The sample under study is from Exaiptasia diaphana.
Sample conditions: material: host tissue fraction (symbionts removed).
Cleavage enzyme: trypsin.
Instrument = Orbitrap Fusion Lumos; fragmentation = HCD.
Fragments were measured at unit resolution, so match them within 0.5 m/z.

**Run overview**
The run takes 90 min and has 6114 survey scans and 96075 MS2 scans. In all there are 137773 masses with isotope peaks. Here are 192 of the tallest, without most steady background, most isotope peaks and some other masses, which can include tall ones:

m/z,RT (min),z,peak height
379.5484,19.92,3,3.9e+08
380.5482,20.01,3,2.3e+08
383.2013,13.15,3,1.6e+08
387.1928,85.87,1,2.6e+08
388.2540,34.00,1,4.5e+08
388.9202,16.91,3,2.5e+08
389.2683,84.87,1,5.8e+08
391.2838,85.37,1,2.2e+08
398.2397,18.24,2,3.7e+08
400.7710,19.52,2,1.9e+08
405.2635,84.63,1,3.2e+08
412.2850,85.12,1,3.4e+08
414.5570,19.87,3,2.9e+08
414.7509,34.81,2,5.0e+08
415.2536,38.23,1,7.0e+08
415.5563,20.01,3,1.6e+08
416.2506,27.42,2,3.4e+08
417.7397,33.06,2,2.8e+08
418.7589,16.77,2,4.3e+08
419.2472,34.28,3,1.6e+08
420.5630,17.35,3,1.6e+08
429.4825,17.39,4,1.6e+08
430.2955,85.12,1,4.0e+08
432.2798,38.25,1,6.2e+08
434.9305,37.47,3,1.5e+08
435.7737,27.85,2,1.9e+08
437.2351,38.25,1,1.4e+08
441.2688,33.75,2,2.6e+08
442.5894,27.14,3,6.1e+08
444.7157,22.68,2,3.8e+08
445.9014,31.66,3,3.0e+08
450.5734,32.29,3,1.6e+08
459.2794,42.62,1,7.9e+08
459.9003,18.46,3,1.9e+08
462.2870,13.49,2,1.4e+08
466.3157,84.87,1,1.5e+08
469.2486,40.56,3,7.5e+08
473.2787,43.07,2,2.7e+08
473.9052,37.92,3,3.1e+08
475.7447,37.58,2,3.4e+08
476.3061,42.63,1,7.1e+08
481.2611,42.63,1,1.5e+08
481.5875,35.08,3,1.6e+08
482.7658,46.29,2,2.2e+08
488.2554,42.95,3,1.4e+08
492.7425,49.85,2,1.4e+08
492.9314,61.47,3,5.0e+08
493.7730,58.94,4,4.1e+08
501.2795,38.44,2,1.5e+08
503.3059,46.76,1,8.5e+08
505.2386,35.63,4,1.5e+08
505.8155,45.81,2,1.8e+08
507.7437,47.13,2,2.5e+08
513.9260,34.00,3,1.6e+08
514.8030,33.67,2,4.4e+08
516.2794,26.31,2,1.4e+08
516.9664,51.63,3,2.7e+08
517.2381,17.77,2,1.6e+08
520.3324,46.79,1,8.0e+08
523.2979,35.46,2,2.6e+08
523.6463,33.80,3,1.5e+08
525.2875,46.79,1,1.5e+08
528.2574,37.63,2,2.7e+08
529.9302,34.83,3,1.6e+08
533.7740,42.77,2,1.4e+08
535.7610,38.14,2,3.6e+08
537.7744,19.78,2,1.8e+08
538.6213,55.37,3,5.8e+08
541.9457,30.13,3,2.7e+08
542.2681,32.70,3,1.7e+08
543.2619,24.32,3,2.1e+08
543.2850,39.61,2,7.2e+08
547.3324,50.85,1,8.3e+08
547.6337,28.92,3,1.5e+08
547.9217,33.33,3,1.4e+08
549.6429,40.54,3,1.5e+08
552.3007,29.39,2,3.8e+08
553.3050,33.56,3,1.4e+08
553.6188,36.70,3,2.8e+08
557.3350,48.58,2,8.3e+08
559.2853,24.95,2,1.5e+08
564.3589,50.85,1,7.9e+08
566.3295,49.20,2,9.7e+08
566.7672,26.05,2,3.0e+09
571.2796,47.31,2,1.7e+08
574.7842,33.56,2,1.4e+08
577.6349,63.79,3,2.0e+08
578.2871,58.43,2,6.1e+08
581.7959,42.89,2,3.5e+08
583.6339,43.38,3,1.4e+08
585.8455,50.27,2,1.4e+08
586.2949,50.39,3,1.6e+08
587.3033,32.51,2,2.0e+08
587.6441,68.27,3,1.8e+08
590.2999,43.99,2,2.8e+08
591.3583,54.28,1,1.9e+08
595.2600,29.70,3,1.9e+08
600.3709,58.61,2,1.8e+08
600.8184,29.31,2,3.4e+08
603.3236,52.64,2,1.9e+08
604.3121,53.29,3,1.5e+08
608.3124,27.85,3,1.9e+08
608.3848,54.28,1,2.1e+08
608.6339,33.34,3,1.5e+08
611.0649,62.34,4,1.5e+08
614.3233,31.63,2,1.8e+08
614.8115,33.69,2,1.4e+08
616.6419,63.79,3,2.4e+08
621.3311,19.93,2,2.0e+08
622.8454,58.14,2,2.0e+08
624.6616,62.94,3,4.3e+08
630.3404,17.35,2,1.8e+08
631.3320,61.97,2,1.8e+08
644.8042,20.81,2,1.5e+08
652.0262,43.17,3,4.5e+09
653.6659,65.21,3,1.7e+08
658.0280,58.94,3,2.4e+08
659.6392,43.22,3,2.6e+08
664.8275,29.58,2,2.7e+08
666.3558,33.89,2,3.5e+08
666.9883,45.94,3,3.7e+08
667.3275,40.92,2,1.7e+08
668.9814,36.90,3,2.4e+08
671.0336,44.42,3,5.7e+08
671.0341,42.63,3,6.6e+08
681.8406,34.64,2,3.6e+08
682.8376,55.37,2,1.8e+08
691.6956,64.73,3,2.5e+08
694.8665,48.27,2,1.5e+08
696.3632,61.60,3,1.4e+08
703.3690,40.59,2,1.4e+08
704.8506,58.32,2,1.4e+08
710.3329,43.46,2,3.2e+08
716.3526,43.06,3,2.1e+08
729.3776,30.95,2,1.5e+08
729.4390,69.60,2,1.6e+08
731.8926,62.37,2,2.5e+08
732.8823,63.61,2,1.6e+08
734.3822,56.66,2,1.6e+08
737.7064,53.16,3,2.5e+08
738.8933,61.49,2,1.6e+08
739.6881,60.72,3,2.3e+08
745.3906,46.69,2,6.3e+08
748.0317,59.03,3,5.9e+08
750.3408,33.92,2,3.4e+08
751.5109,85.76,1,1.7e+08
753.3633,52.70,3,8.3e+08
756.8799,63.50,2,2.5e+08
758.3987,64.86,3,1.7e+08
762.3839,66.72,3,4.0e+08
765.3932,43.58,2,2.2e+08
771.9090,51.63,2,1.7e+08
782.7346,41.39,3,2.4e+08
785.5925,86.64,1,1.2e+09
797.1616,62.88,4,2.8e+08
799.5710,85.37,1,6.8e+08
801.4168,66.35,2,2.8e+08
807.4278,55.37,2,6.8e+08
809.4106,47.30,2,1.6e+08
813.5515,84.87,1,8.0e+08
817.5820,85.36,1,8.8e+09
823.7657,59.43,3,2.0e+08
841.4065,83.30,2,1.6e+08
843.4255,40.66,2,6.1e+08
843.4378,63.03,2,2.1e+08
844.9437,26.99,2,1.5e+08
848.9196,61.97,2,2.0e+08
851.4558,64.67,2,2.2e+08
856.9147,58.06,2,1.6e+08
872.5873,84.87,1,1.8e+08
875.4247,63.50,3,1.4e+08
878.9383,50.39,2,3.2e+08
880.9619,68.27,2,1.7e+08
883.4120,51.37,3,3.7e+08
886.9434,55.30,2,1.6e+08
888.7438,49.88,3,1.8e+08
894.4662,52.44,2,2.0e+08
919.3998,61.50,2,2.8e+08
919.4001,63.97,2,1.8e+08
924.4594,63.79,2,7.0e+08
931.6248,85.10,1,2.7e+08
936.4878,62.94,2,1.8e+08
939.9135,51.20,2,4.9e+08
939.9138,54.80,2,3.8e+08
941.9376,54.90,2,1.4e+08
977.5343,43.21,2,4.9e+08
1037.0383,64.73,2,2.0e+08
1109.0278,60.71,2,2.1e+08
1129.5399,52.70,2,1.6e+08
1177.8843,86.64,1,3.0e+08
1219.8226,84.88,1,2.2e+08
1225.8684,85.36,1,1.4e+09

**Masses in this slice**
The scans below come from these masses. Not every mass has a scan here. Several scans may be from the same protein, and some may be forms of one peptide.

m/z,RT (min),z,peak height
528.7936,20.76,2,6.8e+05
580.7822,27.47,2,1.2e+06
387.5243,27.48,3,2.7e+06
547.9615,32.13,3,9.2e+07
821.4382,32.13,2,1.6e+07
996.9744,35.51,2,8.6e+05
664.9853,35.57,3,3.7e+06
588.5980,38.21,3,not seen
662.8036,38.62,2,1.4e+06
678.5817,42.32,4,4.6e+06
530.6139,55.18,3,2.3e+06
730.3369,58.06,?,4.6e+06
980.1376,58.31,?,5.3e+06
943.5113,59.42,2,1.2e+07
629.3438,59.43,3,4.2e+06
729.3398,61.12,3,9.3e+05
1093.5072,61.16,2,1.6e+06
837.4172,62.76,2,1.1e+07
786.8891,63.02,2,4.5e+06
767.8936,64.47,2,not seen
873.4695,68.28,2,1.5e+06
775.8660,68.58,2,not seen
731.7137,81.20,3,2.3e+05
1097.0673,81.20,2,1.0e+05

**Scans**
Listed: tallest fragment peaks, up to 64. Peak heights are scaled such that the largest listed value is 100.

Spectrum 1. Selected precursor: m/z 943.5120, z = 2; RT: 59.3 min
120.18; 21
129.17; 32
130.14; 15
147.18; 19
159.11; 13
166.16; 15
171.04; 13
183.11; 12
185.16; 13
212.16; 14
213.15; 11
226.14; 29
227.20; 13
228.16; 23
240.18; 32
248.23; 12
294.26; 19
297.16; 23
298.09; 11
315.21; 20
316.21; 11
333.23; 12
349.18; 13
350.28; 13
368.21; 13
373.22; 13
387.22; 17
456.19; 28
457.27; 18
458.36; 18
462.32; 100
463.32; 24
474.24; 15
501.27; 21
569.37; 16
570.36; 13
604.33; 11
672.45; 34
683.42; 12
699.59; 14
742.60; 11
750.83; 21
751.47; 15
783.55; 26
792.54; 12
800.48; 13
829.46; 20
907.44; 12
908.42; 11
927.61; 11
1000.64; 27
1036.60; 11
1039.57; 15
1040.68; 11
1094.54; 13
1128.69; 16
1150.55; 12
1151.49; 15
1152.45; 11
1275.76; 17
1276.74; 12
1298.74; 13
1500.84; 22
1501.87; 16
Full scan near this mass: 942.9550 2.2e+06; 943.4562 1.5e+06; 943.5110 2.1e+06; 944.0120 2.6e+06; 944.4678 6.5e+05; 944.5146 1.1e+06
Likeliest peptide: INSAPQFQSIQPIPAFK
Assignment confidence: firm, 99%
Explained peaks: [(147.18, "y1"), (294.26, "y2"), (462.32, "y4"), (672.45, "y6"), (800.48, "y7"), (1000.64, "y9"), (1128.69, "y10"), (1275.76, "y11"), (1500.84, "y13"), (228.16, "b2"), (315.21, "b3"), (129.17, "y1-18"), (783.55, "y7-17"), (297.16, "b3-18"), (368.21, "b4-18"), (120.18, "imm. F"), (463.32, "y4 isotope"), (1276.74, "y11 isotope"), (1501.87, "y13 isotope")]

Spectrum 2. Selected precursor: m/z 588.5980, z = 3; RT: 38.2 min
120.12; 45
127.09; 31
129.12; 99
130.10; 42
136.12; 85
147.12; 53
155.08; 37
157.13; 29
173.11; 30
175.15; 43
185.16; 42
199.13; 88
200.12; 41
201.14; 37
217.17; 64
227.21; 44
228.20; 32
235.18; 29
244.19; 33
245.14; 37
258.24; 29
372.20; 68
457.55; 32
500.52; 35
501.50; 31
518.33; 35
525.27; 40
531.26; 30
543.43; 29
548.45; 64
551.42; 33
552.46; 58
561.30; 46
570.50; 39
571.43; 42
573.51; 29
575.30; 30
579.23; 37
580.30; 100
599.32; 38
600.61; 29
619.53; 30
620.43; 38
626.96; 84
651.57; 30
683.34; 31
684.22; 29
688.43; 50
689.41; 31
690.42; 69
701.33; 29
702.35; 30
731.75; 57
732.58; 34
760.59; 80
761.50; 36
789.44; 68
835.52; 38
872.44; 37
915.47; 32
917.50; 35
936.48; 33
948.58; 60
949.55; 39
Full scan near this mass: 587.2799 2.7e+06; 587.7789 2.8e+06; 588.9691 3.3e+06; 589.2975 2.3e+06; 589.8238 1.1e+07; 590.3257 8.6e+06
Likeliest peptide: KATTQNSSTTGNNHSTD
Assignment confidence: tentative, 50%
Other possibilities: DESGEGDQIQEPMSIK picked at isotope +1, speculative, 15%; none of these, speculative, 35%
Explained peaks (best match): [(235.18, "y2"), (573.51, "y5")]

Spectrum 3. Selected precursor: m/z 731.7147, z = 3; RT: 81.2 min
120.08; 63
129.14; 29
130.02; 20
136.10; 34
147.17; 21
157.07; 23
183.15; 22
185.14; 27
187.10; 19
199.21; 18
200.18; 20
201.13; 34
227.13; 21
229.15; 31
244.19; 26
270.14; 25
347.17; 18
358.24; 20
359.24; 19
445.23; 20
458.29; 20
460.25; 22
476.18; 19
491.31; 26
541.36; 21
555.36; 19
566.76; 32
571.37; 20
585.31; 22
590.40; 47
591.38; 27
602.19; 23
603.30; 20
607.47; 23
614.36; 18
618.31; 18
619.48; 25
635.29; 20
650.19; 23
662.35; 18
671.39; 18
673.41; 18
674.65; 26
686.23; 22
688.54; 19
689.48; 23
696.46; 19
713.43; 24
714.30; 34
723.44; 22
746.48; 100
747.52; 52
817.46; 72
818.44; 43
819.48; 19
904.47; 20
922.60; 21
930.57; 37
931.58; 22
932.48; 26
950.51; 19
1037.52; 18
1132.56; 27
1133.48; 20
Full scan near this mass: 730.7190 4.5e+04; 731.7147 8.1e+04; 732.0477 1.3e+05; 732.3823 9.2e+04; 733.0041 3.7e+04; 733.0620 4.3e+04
Likeliest peptide: IDEFNETTLSLLAGVVDQTK
Assignment confidence: firm, 99%
Explained peaks: [(147.17, "y1"), (491.31, "y4"), (590.40, "y5"), (689.48, "y6"), (746.48, "y7"), (817.46, "y8"), (930.57, "y9"), (723.44, "y14^2+"), (229.15, "b2"), (358.24, "b3"), (619.48, "b5"), (950.51, "b8"), (129.14, "y1-18"), (671.39, "y6-18"), (932.48, "b8-18"), (1132.56, "b10-18"), (566.76, "b10-18^2+"), (201.13, "a2"), (120.08, "imm. F"), (747.52, "y7 isotope"), (818.44, "y8 isotope"), (931.58, "y9 isotope"), (1133.48, "b10-18 isotope")]

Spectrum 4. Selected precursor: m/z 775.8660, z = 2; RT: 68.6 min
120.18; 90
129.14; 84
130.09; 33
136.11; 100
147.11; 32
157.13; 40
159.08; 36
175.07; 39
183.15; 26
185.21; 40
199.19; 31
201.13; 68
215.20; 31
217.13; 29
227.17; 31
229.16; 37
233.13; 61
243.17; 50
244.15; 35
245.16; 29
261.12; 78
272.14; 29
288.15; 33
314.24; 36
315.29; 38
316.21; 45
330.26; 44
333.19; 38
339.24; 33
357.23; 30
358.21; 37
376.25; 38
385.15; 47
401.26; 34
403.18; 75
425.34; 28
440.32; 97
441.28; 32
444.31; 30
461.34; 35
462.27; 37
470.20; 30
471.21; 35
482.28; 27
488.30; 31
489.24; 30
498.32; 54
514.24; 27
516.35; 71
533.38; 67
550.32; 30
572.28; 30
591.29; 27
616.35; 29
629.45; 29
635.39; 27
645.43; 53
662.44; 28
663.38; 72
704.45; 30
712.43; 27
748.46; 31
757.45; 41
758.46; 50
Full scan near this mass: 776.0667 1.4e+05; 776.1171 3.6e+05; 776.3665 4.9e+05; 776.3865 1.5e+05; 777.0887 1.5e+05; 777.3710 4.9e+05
Likeliest peptide: not identified

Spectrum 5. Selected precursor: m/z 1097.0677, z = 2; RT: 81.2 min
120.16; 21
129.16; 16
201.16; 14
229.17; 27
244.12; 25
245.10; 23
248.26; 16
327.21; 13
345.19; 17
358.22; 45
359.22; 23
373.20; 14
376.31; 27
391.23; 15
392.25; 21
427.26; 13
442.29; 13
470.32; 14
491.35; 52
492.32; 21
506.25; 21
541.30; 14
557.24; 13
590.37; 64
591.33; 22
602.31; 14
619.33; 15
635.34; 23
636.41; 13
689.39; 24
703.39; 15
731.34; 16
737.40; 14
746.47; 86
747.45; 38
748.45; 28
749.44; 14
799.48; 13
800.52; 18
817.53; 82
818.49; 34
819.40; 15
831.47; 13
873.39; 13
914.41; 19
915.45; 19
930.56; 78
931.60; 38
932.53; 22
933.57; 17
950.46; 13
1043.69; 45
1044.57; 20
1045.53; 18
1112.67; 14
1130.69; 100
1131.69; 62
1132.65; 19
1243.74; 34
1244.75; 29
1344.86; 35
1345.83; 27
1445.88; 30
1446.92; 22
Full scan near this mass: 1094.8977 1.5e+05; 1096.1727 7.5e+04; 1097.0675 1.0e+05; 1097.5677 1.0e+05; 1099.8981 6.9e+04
The same neutral mass as scan 3, at another charge and at about the same time. Recurring here: scan 3's b5, b8, y4, y5, y6, y7, y8 and y9.
Likeliest peptide: IDEFNETTLSLLAGVVDQTK
Assignment confidence: firm, 99%
Explained peaks: [(248.26, "y2"), (376.31, "y3"), (491.35, "y4"), (590.37, "y5"), (689.39, "y6"), (746.47, "y7"), (817.53, "y8"), (930.56, "y9"), (1043.69, "y10"), (1130.69, "y11"), (1243.74, "y12"), (1344.86, "y13"), (1445.88, "y14"), (229.17, "b2"), (358.22, "b3"), (619.33, "b5"), (950.46, "b8"), (129.16, "y1-18"), (799.48, "y8-18"), (800.52, "y8-17"), (1112.67, "y11-18"), (602.31, "b5-17"), (731.34, "b6-17"), (831.47, "b7-18"), (201.16, "a2"), (120.16, "imm. F"), (492.32, "y4 isotope"), (747.45, "y7 isotope"), (818.49, "y8 isotope"), (931.60, "y9 isotope"), (1044.57, "y10 isotope"), (1131.69, "y11 isotope"), (1244.75, "y12 isotope"), (1345.83, "y13 isotope"), (1446.92, "y14 isotope")]

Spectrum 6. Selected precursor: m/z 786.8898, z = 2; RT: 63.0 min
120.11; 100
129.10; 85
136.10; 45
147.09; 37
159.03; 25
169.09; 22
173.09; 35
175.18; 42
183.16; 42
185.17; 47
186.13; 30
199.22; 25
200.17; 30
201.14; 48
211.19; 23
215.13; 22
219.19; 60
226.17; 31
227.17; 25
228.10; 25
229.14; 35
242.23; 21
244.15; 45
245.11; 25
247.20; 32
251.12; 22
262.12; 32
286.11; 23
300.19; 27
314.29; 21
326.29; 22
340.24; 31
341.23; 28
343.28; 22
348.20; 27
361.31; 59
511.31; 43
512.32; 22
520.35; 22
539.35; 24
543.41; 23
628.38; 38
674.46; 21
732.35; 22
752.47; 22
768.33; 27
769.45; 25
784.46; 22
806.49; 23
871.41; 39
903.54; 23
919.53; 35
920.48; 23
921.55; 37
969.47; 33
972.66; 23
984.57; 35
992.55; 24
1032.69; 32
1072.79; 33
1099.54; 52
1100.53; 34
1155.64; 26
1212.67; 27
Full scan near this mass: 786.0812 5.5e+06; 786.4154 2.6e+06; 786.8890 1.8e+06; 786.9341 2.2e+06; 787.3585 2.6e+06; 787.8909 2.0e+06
Likeliest peptide: VFNLDLSC[+57.0215]IYSNK
Assignment confidence: firm, 99%
Explained peaks: [(147.09, "y1"), (348.20, "y3"), (511.31, "y4"), (784.46, "y6"), (871.41, "y7"), (984.57, "y8"), (1099.54, "y9"), (1212.67, "y10"), (247.20, "b2"), (361.31, "b3"), (129.10, "y1-18"), (229.14, "b2-18"), (343.28, "b3-18"), (219.19, "a2"), (674.46, "a6"), (120.11, "imm. F"), (136.10, "imm. Y"), (1100.53, "y9 isotope")]

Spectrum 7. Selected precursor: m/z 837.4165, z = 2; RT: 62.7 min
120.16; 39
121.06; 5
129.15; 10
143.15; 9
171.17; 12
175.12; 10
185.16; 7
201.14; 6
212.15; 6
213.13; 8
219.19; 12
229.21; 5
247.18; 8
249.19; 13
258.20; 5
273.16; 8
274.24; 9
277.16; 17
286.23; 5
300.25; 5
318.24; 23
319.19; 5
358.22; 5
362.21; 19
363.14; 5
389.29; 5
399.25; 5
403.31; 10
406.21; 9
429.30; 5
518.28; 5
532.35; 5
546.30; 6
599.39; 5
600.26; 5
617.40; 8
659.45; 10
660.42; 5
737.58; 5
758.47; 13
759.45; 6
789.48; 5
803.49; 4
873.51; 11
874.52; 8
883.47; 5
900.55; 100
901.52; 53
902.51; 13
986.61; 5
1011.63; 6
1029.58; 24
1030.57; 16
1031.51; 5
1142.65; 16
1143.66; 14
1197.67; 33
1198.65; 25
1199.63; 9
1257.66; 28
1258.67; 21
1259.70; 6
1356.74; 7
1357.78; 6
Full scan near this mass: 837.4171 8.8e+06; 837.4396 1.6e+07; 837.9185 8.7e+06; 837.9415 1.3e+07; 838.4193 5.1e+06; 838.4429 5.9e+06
Likeliest peptide: FEEAPNIDVGLGAWR
Assignment confidence: firm, 99%
Explained peaks: [(175.12, "y1"), (659.45, "y6"), (758.47, "y7"), (873.51, "y8"), (986.61, "y9"), (1197.67, "y11"), (599.39, "y11^2+"), (277.16, "b2"), (406.21, "b3"), (249.19, "a2"), (546.30, "a5"), (759.45, "y7 isotope"), (874.52, "y8 isotope"), (1198.65, "y11 isotope")]

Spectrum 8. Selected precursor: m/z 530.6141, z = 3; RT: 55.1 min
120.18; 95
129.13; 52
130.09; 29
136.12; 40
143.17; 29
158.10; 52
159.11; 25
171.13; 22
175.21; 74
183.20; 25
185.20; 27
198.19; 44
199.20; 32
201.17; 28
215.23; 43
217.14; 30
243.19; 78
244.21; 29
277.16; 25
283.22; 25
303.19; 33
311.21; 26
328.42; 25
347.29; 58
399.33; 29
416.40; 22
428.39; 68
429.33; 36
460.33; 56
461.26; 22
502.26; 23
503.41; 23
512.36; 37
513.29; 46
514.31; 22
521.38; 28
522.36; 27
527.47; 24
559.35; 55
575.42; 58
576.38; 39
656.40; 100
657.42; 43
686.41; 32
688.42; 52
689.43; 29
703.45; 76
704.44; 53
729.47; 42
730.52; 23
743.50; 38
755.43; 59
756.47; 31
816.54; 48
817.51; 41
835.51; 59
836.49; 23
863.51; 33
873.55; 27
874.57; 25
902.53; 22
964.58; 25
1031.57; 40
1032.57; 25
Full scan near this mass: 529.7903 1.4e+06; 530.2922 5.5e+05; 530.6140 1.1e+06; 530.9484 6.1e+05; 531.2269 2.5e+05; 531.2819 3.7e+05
Likeliest peptide: RLEQEVFEVLGDR
Assignment confidence: firm, 99%
Explained peaks: [(175.21, "y1"), (347.29, "y3"), (460.33, "y4"), (559.35, "y5"), (688.42, "y6"), (835.51, "y7"), (399.33, "b3"), (527.47, "b4"), (656.40, "b5"), (755.43, "b6"), (902.53, "b7"), (1031.57, "b8"), (129.13, "a1"), (120.18, "imm. F"), (461.26, "y4 isotope"), (657.42, "b5 isotope"), (689.43, "y6 isotope"), (756.47, "b6 isotope"), (836.49, "y7 isotope"), (1032.57, "b8 isotope")]

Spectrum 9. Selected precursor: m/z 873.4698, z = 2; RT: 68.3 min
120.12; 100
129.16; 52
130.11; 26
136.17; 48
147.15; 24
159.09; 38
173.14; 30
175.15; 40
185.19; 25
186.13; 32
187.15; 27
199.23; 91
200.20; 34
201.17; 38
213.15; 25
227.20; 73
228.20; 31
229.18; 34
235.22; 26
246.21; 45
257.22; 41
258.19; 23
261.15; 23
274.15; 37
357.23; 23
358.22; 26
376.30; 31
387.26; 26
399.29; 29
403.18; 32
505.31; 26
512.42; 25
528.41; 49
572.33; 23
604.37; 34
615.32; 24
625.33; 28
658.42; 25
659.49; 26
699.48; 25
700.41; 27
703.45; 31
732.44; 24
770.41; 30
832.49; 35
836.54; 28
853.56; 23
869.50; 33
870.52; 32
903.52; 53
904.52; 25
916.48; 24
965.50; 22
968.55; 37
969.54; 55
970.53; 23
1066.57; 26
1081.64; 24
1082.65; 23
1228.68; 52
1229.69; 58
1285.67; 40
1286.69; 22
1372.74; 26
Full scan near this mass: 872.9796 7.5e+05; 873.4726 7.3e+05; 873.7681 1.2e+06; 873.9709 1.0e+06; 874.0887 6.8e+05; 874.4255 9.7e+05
Likeliest peptide: LIFSGPDLAEVVEATGK
Assignment confidence: firm, 99%
Explained peaks: [(147.15, "y1"), (376.30, "y4"), (505.31, "y5"), (604.37, "y6"), (703.45, "y7"), (832.49, "y8"), (903.52, "y9"), (1228.68, "y12"), (1285.67, "y13"), (1372.74, "y14"), (227.20, "b2"), (615.32, "b6"), (129.16, "y1-18"), (186.13, "y2-18"), (358.22, "y4-18"), (199.23, "a2"), (120.12, "imm. F"), (904.52, "y9 isotope"), (1286.69, "y13 isotope")]

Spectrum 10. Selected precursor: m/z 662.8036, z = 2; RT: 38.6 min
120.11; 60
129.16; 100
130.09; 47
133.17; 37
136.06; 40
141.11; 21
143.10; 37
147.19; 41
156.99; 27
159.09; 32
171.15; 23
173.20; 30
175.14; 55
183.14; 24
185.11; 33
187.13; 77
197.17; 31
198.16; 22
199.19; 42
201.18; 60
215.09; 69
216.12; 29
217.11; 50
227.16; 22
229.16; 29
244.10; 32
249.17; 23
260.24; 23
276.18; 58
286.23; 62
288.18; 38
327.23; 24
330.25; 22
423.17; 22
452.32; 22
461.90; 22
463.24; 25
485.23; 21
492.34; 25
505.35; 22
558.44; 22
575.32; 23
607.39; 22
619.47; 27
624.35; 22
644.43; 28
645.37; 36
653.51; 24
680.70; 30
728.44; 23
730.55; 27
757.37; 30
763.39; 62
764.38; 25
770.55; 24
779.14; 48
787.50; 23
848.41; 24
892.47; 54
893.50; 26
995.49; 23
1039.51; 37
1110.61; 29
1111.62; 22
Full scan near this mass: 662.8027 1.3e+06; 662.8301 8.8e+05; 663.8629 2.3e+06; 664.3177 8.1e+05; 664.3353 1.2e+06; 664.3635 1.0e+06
Likeliest peptide: DVAFEVGDTDTR
Assignment confidence: firm, 99%
Explained peaks: [(175.14, "y1"), (276.18, "y2"), (492.34, "y4"), (607.39, "y5"), (763.39, "y7"), (892.47, "y8"), (1039.51, "y9"), (1110.61, "y10"), (215.09, "b2"), (286.23, "b3"), (197.17, "b2-18"), (187.13, "a2"), (120.11, "imm. F"), (764.38, "y7 isotope"), (893.50, "y8 isotope"), (1111.62, "y10 isotope")]

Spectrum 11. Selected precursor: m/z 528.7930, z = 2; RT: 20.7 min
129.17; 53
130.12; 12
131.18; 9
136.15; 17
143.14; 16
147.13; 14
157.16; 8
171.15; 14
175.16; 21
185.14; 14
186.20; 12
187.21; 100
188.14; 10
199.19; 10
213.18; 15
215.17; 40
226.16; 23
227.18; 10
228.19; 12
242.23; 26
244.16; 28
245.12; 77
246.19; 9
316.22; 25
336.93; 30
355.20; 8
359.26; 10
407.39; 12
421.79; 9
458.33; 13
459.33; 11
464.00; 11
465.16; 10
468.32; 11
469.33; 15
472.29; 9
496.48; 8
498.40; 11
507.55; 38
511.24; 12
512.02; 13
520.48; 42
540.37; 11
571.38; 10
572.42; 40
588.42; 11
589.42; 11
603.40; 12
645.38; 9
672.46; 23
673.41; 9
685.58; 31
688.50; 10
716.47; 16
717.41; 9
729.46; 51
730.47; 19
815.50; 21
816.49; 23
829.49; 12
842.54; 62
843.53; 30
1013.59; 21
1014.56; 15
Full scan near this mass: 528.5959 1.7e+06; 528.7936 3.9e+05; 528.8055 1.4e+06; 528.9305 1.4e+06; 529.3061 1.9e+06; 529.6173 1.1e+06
Likeliest peptide: LQVAGEVGQR
Assignment confidence: good, 90%
Explained peaks: [(175.16, "y1"), (588.42, "y5"), (645.38, "y6"), (716.47, "y7"), (815.50, "y8"), (472.29, "y9^2+"), (242.23, "b2"), (469.33, "b5"), (157.16, "y1-18"), (571.38, "y5-17"), (717.41, "y7 isotope")]

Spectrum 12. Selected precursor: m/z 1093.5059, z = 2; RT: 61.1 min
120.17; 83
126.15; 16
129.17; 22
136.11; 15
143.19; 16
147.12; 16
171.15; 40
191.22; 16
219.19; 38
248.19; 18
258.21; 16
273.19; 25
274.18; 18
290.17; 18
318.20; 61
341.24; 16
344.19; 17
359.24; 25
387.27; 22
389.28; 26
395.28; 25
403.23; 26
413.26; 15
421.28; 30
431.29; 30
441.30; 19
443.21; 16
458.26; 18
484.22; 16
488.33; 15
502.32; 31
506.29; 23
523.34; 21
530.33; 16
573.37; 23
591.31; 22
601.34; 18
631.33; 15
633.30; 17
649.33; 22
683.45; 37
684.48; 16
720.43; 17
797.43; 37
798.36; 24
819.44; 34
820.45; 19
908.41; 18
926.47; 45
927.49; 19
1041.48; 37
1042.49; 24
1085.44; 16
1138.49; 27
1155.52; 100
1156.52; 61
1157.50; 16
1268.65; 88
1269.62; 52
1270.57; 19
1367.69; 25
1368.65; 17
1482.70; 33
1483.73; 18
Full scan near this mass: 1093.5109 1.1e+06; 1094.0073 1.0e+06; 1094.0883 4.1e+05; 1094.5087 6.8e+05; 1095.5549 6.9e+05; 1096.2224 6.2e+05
Likeliest peptide: VAFASDLDVINDENC[+57.0215]QFTK
Assignment confidence: firm, 99%
Explained peaks: [(147.12, "y1"), (248.19, "y2"), (395.28, "y3"), (523.34, "y4"), (683.45, "y5"), (797.43, "y6"), (926.47, "y7"), (1041.48, "y8"), (1155.52, "y9"), (1268.65, "y10"), (1367.69, "y11"), (1482.70, "y12"), (171.15, "b2"), (318.20, "b3"), (389.28, "b4"), (591.31, "b6"), (819.44, "b8"), (129.17, "y1-18"), (506.29, "y4-17"), (908.41, "y7-18"), (1138.49, "y9-17"), (458.26, "b5-18"), (573.37, "b6-18"), (143.19, "a2"), (290.17, "a3"), (120.17, "imm. F"), (798.36, "y6 isotope"), (820.45, "b8 isotope"), (927.49, "y7 isotope"), (1042.49, "y8 isotope"), (1156.52, "y9 isotope"), (1269.62, "y10 isotope"), (1368.65, "y11 isotope"), (1483.73, "y12 isotope")]

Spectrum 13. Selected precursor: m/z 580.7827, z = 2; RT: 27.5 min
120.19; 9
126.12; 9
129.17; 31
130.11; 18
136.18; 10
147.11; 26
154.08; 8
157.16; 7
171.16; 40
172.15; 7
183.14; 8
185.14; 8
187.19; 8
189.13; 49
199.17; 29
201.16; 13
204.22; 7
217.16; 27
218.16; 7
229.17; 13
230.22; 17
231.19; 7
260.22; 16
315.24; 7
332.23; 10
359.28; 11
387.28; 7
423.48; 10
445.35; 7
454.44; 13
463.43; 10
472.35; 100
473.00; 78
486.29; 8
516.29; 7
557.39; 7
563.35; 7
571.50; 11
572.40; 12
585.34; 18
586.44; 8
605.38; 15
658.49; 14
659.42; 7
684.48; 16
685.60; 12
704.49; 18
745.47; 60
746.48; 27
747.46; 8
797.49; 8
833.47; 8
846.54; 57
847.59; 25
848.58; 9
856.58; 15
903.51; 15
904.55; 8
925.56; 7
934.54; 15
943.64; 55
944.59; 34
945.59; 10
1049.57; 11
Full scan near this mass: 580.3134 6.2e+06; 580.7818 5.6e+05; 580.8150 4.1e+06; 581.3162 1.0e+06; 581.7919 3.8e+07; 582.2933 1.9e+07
Likeliest peptide: ESVHFDDLAK
Assignment confidence: good, 90%
Explained peaks: [(147.11, "y1"), (423.48, "y7^2+"), (944.59, "y8"), (473.00, "y8^2+"), (516.29, "y9^2+"), (217.16, "b2"), (943.64, "b8"), (472.35, "b8^2+"), (129.17, "y1-18"), (201.16, "y2-17"), (199.17, "b2-18"), (925.56, "b8-18"), (189.13, "a2"), (120.19, "imm. F"), (945.59, "y8 isotope")]

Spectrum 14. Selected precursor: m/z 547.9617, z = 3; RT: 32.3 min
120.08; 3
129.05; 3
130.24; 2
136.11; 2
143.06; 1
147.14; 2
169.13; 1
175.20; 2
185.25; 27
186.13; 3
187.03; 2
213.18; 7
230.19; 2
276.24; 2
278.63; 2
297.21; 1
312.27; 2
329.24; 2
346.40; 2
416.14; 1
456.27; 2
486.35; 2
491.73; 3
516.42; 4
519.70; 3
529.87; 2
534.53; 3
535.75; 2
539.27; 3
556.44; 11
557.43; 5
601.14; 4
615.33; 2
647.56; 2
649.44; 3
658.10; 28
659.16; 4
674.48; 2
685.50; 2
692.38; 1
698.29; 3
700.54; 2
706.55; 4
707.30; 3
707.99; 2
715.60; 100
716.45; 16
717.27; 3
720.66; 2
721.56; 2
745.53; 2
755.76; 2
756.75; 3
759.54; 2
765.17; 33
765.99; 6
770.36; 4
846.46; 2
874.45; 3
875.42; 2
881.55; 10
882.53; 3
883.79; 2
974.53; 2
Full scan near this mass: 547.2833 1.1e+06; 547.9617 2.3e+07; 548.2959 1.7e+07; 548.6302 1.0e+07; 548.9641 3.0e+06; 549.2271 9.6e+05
Likeliest peptide: LVDNYRPVEPLNGR
Assignment confidence: firm, 99%
Explained peaks: [(175.20, "y1"), (346.40, "y3"), (556.44, "y5"), (685.50, "y6"), (881.55, "y8"), (601.14, "y10^2+"), (658.10, "y11^2+"), (715.60, "y12^2+"), (765.17, "y13^2+"), (213.18, "b2"), (185.25, "a2"), (136.11, "imm. Y"), (557.43, "y5 isotope"), (882.53, "y8 isotope")]

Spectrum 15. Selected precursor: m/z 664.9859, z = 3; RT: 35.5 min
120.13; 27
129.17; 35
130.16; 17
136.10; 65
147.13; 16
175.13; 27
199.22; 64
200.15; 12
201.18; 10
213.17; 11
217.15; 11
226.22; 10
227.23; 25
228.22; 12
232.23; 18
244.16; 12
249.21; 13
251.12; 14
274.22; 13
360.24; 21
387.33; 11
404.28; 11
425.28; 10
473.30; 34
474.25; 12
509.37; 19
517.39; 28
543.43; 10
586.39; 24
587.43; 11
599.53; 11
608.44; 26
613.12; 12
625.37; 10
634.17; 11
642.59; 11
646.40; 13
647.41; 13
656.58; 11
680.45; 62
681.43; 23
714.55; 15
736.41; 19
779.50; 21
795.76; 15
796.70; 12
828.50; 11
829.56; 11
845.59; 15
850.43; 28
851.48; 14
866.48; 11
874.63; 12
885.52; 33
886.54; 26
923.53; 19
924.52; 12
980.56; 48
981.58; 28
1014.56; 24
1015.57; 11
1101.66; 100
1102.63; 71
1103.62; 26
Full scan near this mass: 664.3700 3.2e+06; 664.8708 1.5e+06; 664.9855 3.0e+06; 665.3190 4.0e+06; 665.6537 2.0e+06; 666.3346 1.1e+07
Likeliest peptide: LHEEVQNYGGSVYLNDR
Assignment confidence: firm, 99%
Explained peaks: [(175.13, "y1"), (404.28, "y3"), (517.39, "y4"), (680.45, "y5"), (779.50, "y6"), (866.48, "y7"), (923.53, "y8"), (980.56, "y9"), (509.37, "b4"), (736.41, "b6"), (850.43, "b7"), (795.76, "b14^2+"), (136.10, "imm. Y"), (681.43, "y5 isotope"), (851.48, "b7 isotope"), (924.52, "y8 isotope"), (981.58, "y9 isotope")]

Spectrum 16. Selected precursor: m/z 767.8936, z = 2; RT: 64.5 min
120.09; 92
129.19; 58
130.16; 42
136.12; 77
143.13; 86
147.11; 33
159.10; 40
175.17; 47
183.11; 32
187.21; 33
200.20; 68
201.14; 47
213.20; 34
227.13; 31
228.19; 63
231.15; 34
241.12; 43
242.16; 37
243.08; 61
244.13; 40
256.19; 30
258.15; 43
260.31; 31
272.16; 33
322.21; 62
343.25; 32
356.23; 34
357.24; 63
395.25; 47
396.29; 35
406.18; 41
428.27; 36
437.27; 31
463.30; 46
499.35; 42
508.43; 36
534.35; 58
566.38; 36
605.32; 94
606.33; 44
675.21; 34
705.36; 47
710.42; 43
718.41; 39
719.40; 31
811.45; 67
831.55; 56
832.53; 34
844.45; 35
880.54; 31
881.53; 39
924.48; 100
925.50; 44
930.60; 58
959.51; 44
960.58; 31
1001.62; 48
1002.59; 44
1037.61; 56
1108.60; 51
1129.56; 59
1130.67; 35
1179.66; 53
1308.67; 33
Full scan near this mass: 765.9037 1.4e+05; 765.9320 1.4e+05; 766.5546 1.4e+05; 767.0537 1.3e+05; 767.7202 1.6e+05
Likeliest peptide: [+42.0106]-AEYQAVILAAGSGSR
Assignment confidence: firm, 99%
Explained peaks: [(175.17, "y1"), (463.30, "y5"), (534.35, "y6"), (718.41, "y8"), (831.55, "y9"), (930.60, "y10"), (1001.62, "y11"), (243.08, "b2"), (406.18, "b3 or y4"), (605.32, "y7 or b5"), (1129.56, "y12 or b11"), (136.12, "imm. Y"), (832.53, "y9 isotope")]

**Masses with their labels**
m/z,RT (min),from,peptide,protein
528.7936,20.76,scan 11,LQVAGEVGQR,EF-hand domain-containing protein (A0A913XWJ0)
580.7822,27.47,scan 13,ESVHFDDLAK,Cholesterol 24-hydroxylase-like (A0A913X3T3)
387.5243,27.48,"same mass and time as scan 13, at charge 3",ESVHFDDLAK,Cholesterol 24-hydroxylase-like (A0A913X3T3)
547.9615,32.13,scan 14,LVDNYRPVEPLNGR,Carbonic anhydrase (A0A913WTA9)
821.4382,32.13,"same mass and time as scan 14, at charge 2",LVDNYRPVEPLNGR,Carbonic anhydrase (A0A913WTA9)
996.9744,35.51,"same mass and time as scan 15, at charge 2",LHEEVQNYGGSVYLNDR,monoamine oxidase (A0A913YG98)
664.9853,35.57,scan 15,LHEEVQNYGGSVYLNDR,monoamine oxidase (A0A913YG98)
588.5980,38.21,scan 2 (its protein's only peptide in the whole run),KATTQNSSTTGNNHSTD (only a guess),"Uncharacterized protein (A0A913YUJ3), if the peptide is right (rests on one peptide)"
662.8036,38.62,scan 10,DVAFEVGDTDTR,Peptidylglycine monooxygenase (A0A913Y6X2)
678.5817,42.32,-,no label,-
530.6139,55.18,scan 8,RLEQEVFEVLGDR,Cholesterol 24-hydroxylase-like (A0A913X3T3)
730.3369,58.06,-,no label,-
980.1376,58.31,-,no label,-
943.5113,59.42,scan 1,INSAPQFQSIQPIPAFK,monoamine oxidase (A0A913YG98)
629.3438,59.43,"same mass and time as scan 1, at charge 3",INSAPQFQSIQPIPAFK,monoamine oxidase (A0A913YG98)
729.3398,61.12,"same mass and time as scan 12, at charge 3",VAFASDLDVINDENC[+57.0215]QFTK,Cholesterol 24-hydroxylase-like (A0A913X3T3)
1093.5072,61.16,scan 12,VAFASDLDVINDENC[+57.0215]QFTK,Cholesterol 24-hydroxylase-like (A0A913X3T3)
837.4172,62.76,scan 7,FEEAPNIDVGLGAWR,monoamine oxidase (A0A913YG98)
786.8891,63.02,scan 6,VFNLDLSC[+57.0215]IYSNK,Peptidylglycine monooxygenase (A0A913Y6X2)
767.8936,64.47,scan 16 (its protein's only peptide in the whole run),[+42.0106]-AEYQAVILAAGSGSR,Translation initiation factor eIF2B subunit gamma (A0A913XTH2) (rests on one peptide)
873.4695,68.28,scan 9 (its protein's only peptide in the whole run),LIFSGPDLAEVVEATGK,Uncharacterized protein (A0A913Y1M4) (rests on one peptide)
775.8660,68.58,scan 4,no label,-
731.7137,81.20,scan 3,IDEFNETTLSLLAGVVDQTK,EF-hand domain-containing protein (A0A913XWJ0)
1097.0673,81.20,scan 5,IDEFNETTLSLLAGVVDQTK,EF-hand domain-containing protein (A0A913XWJ0)

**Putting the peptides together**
- Scans 1, 7 and 15: 3 peptides of monoamine oxidase (A0A913YG98). These scans cover residues 75-89, 235-251 and 296-312 of its 503 residues.
- Scans 3, 5 and 11: 2 peptides of EF-hand domain-containing protein (A0A913XWJ0). These scans cover residues 73-92 and 478-487 of its 693 residues.
- Scans 6 and 10: 2 peptides of Peptidylglycine monooxygenase (A0A913Y6X2). These scans cover residues 146-157 and 215-227 of its 691 residues.
- Scans 8, 12 and 13: 3 peptides of Cholesterol 24-hydroxylase-like (A0A913X3T3). These scans cover residues 202-220 and 342-364 of its 510 residues.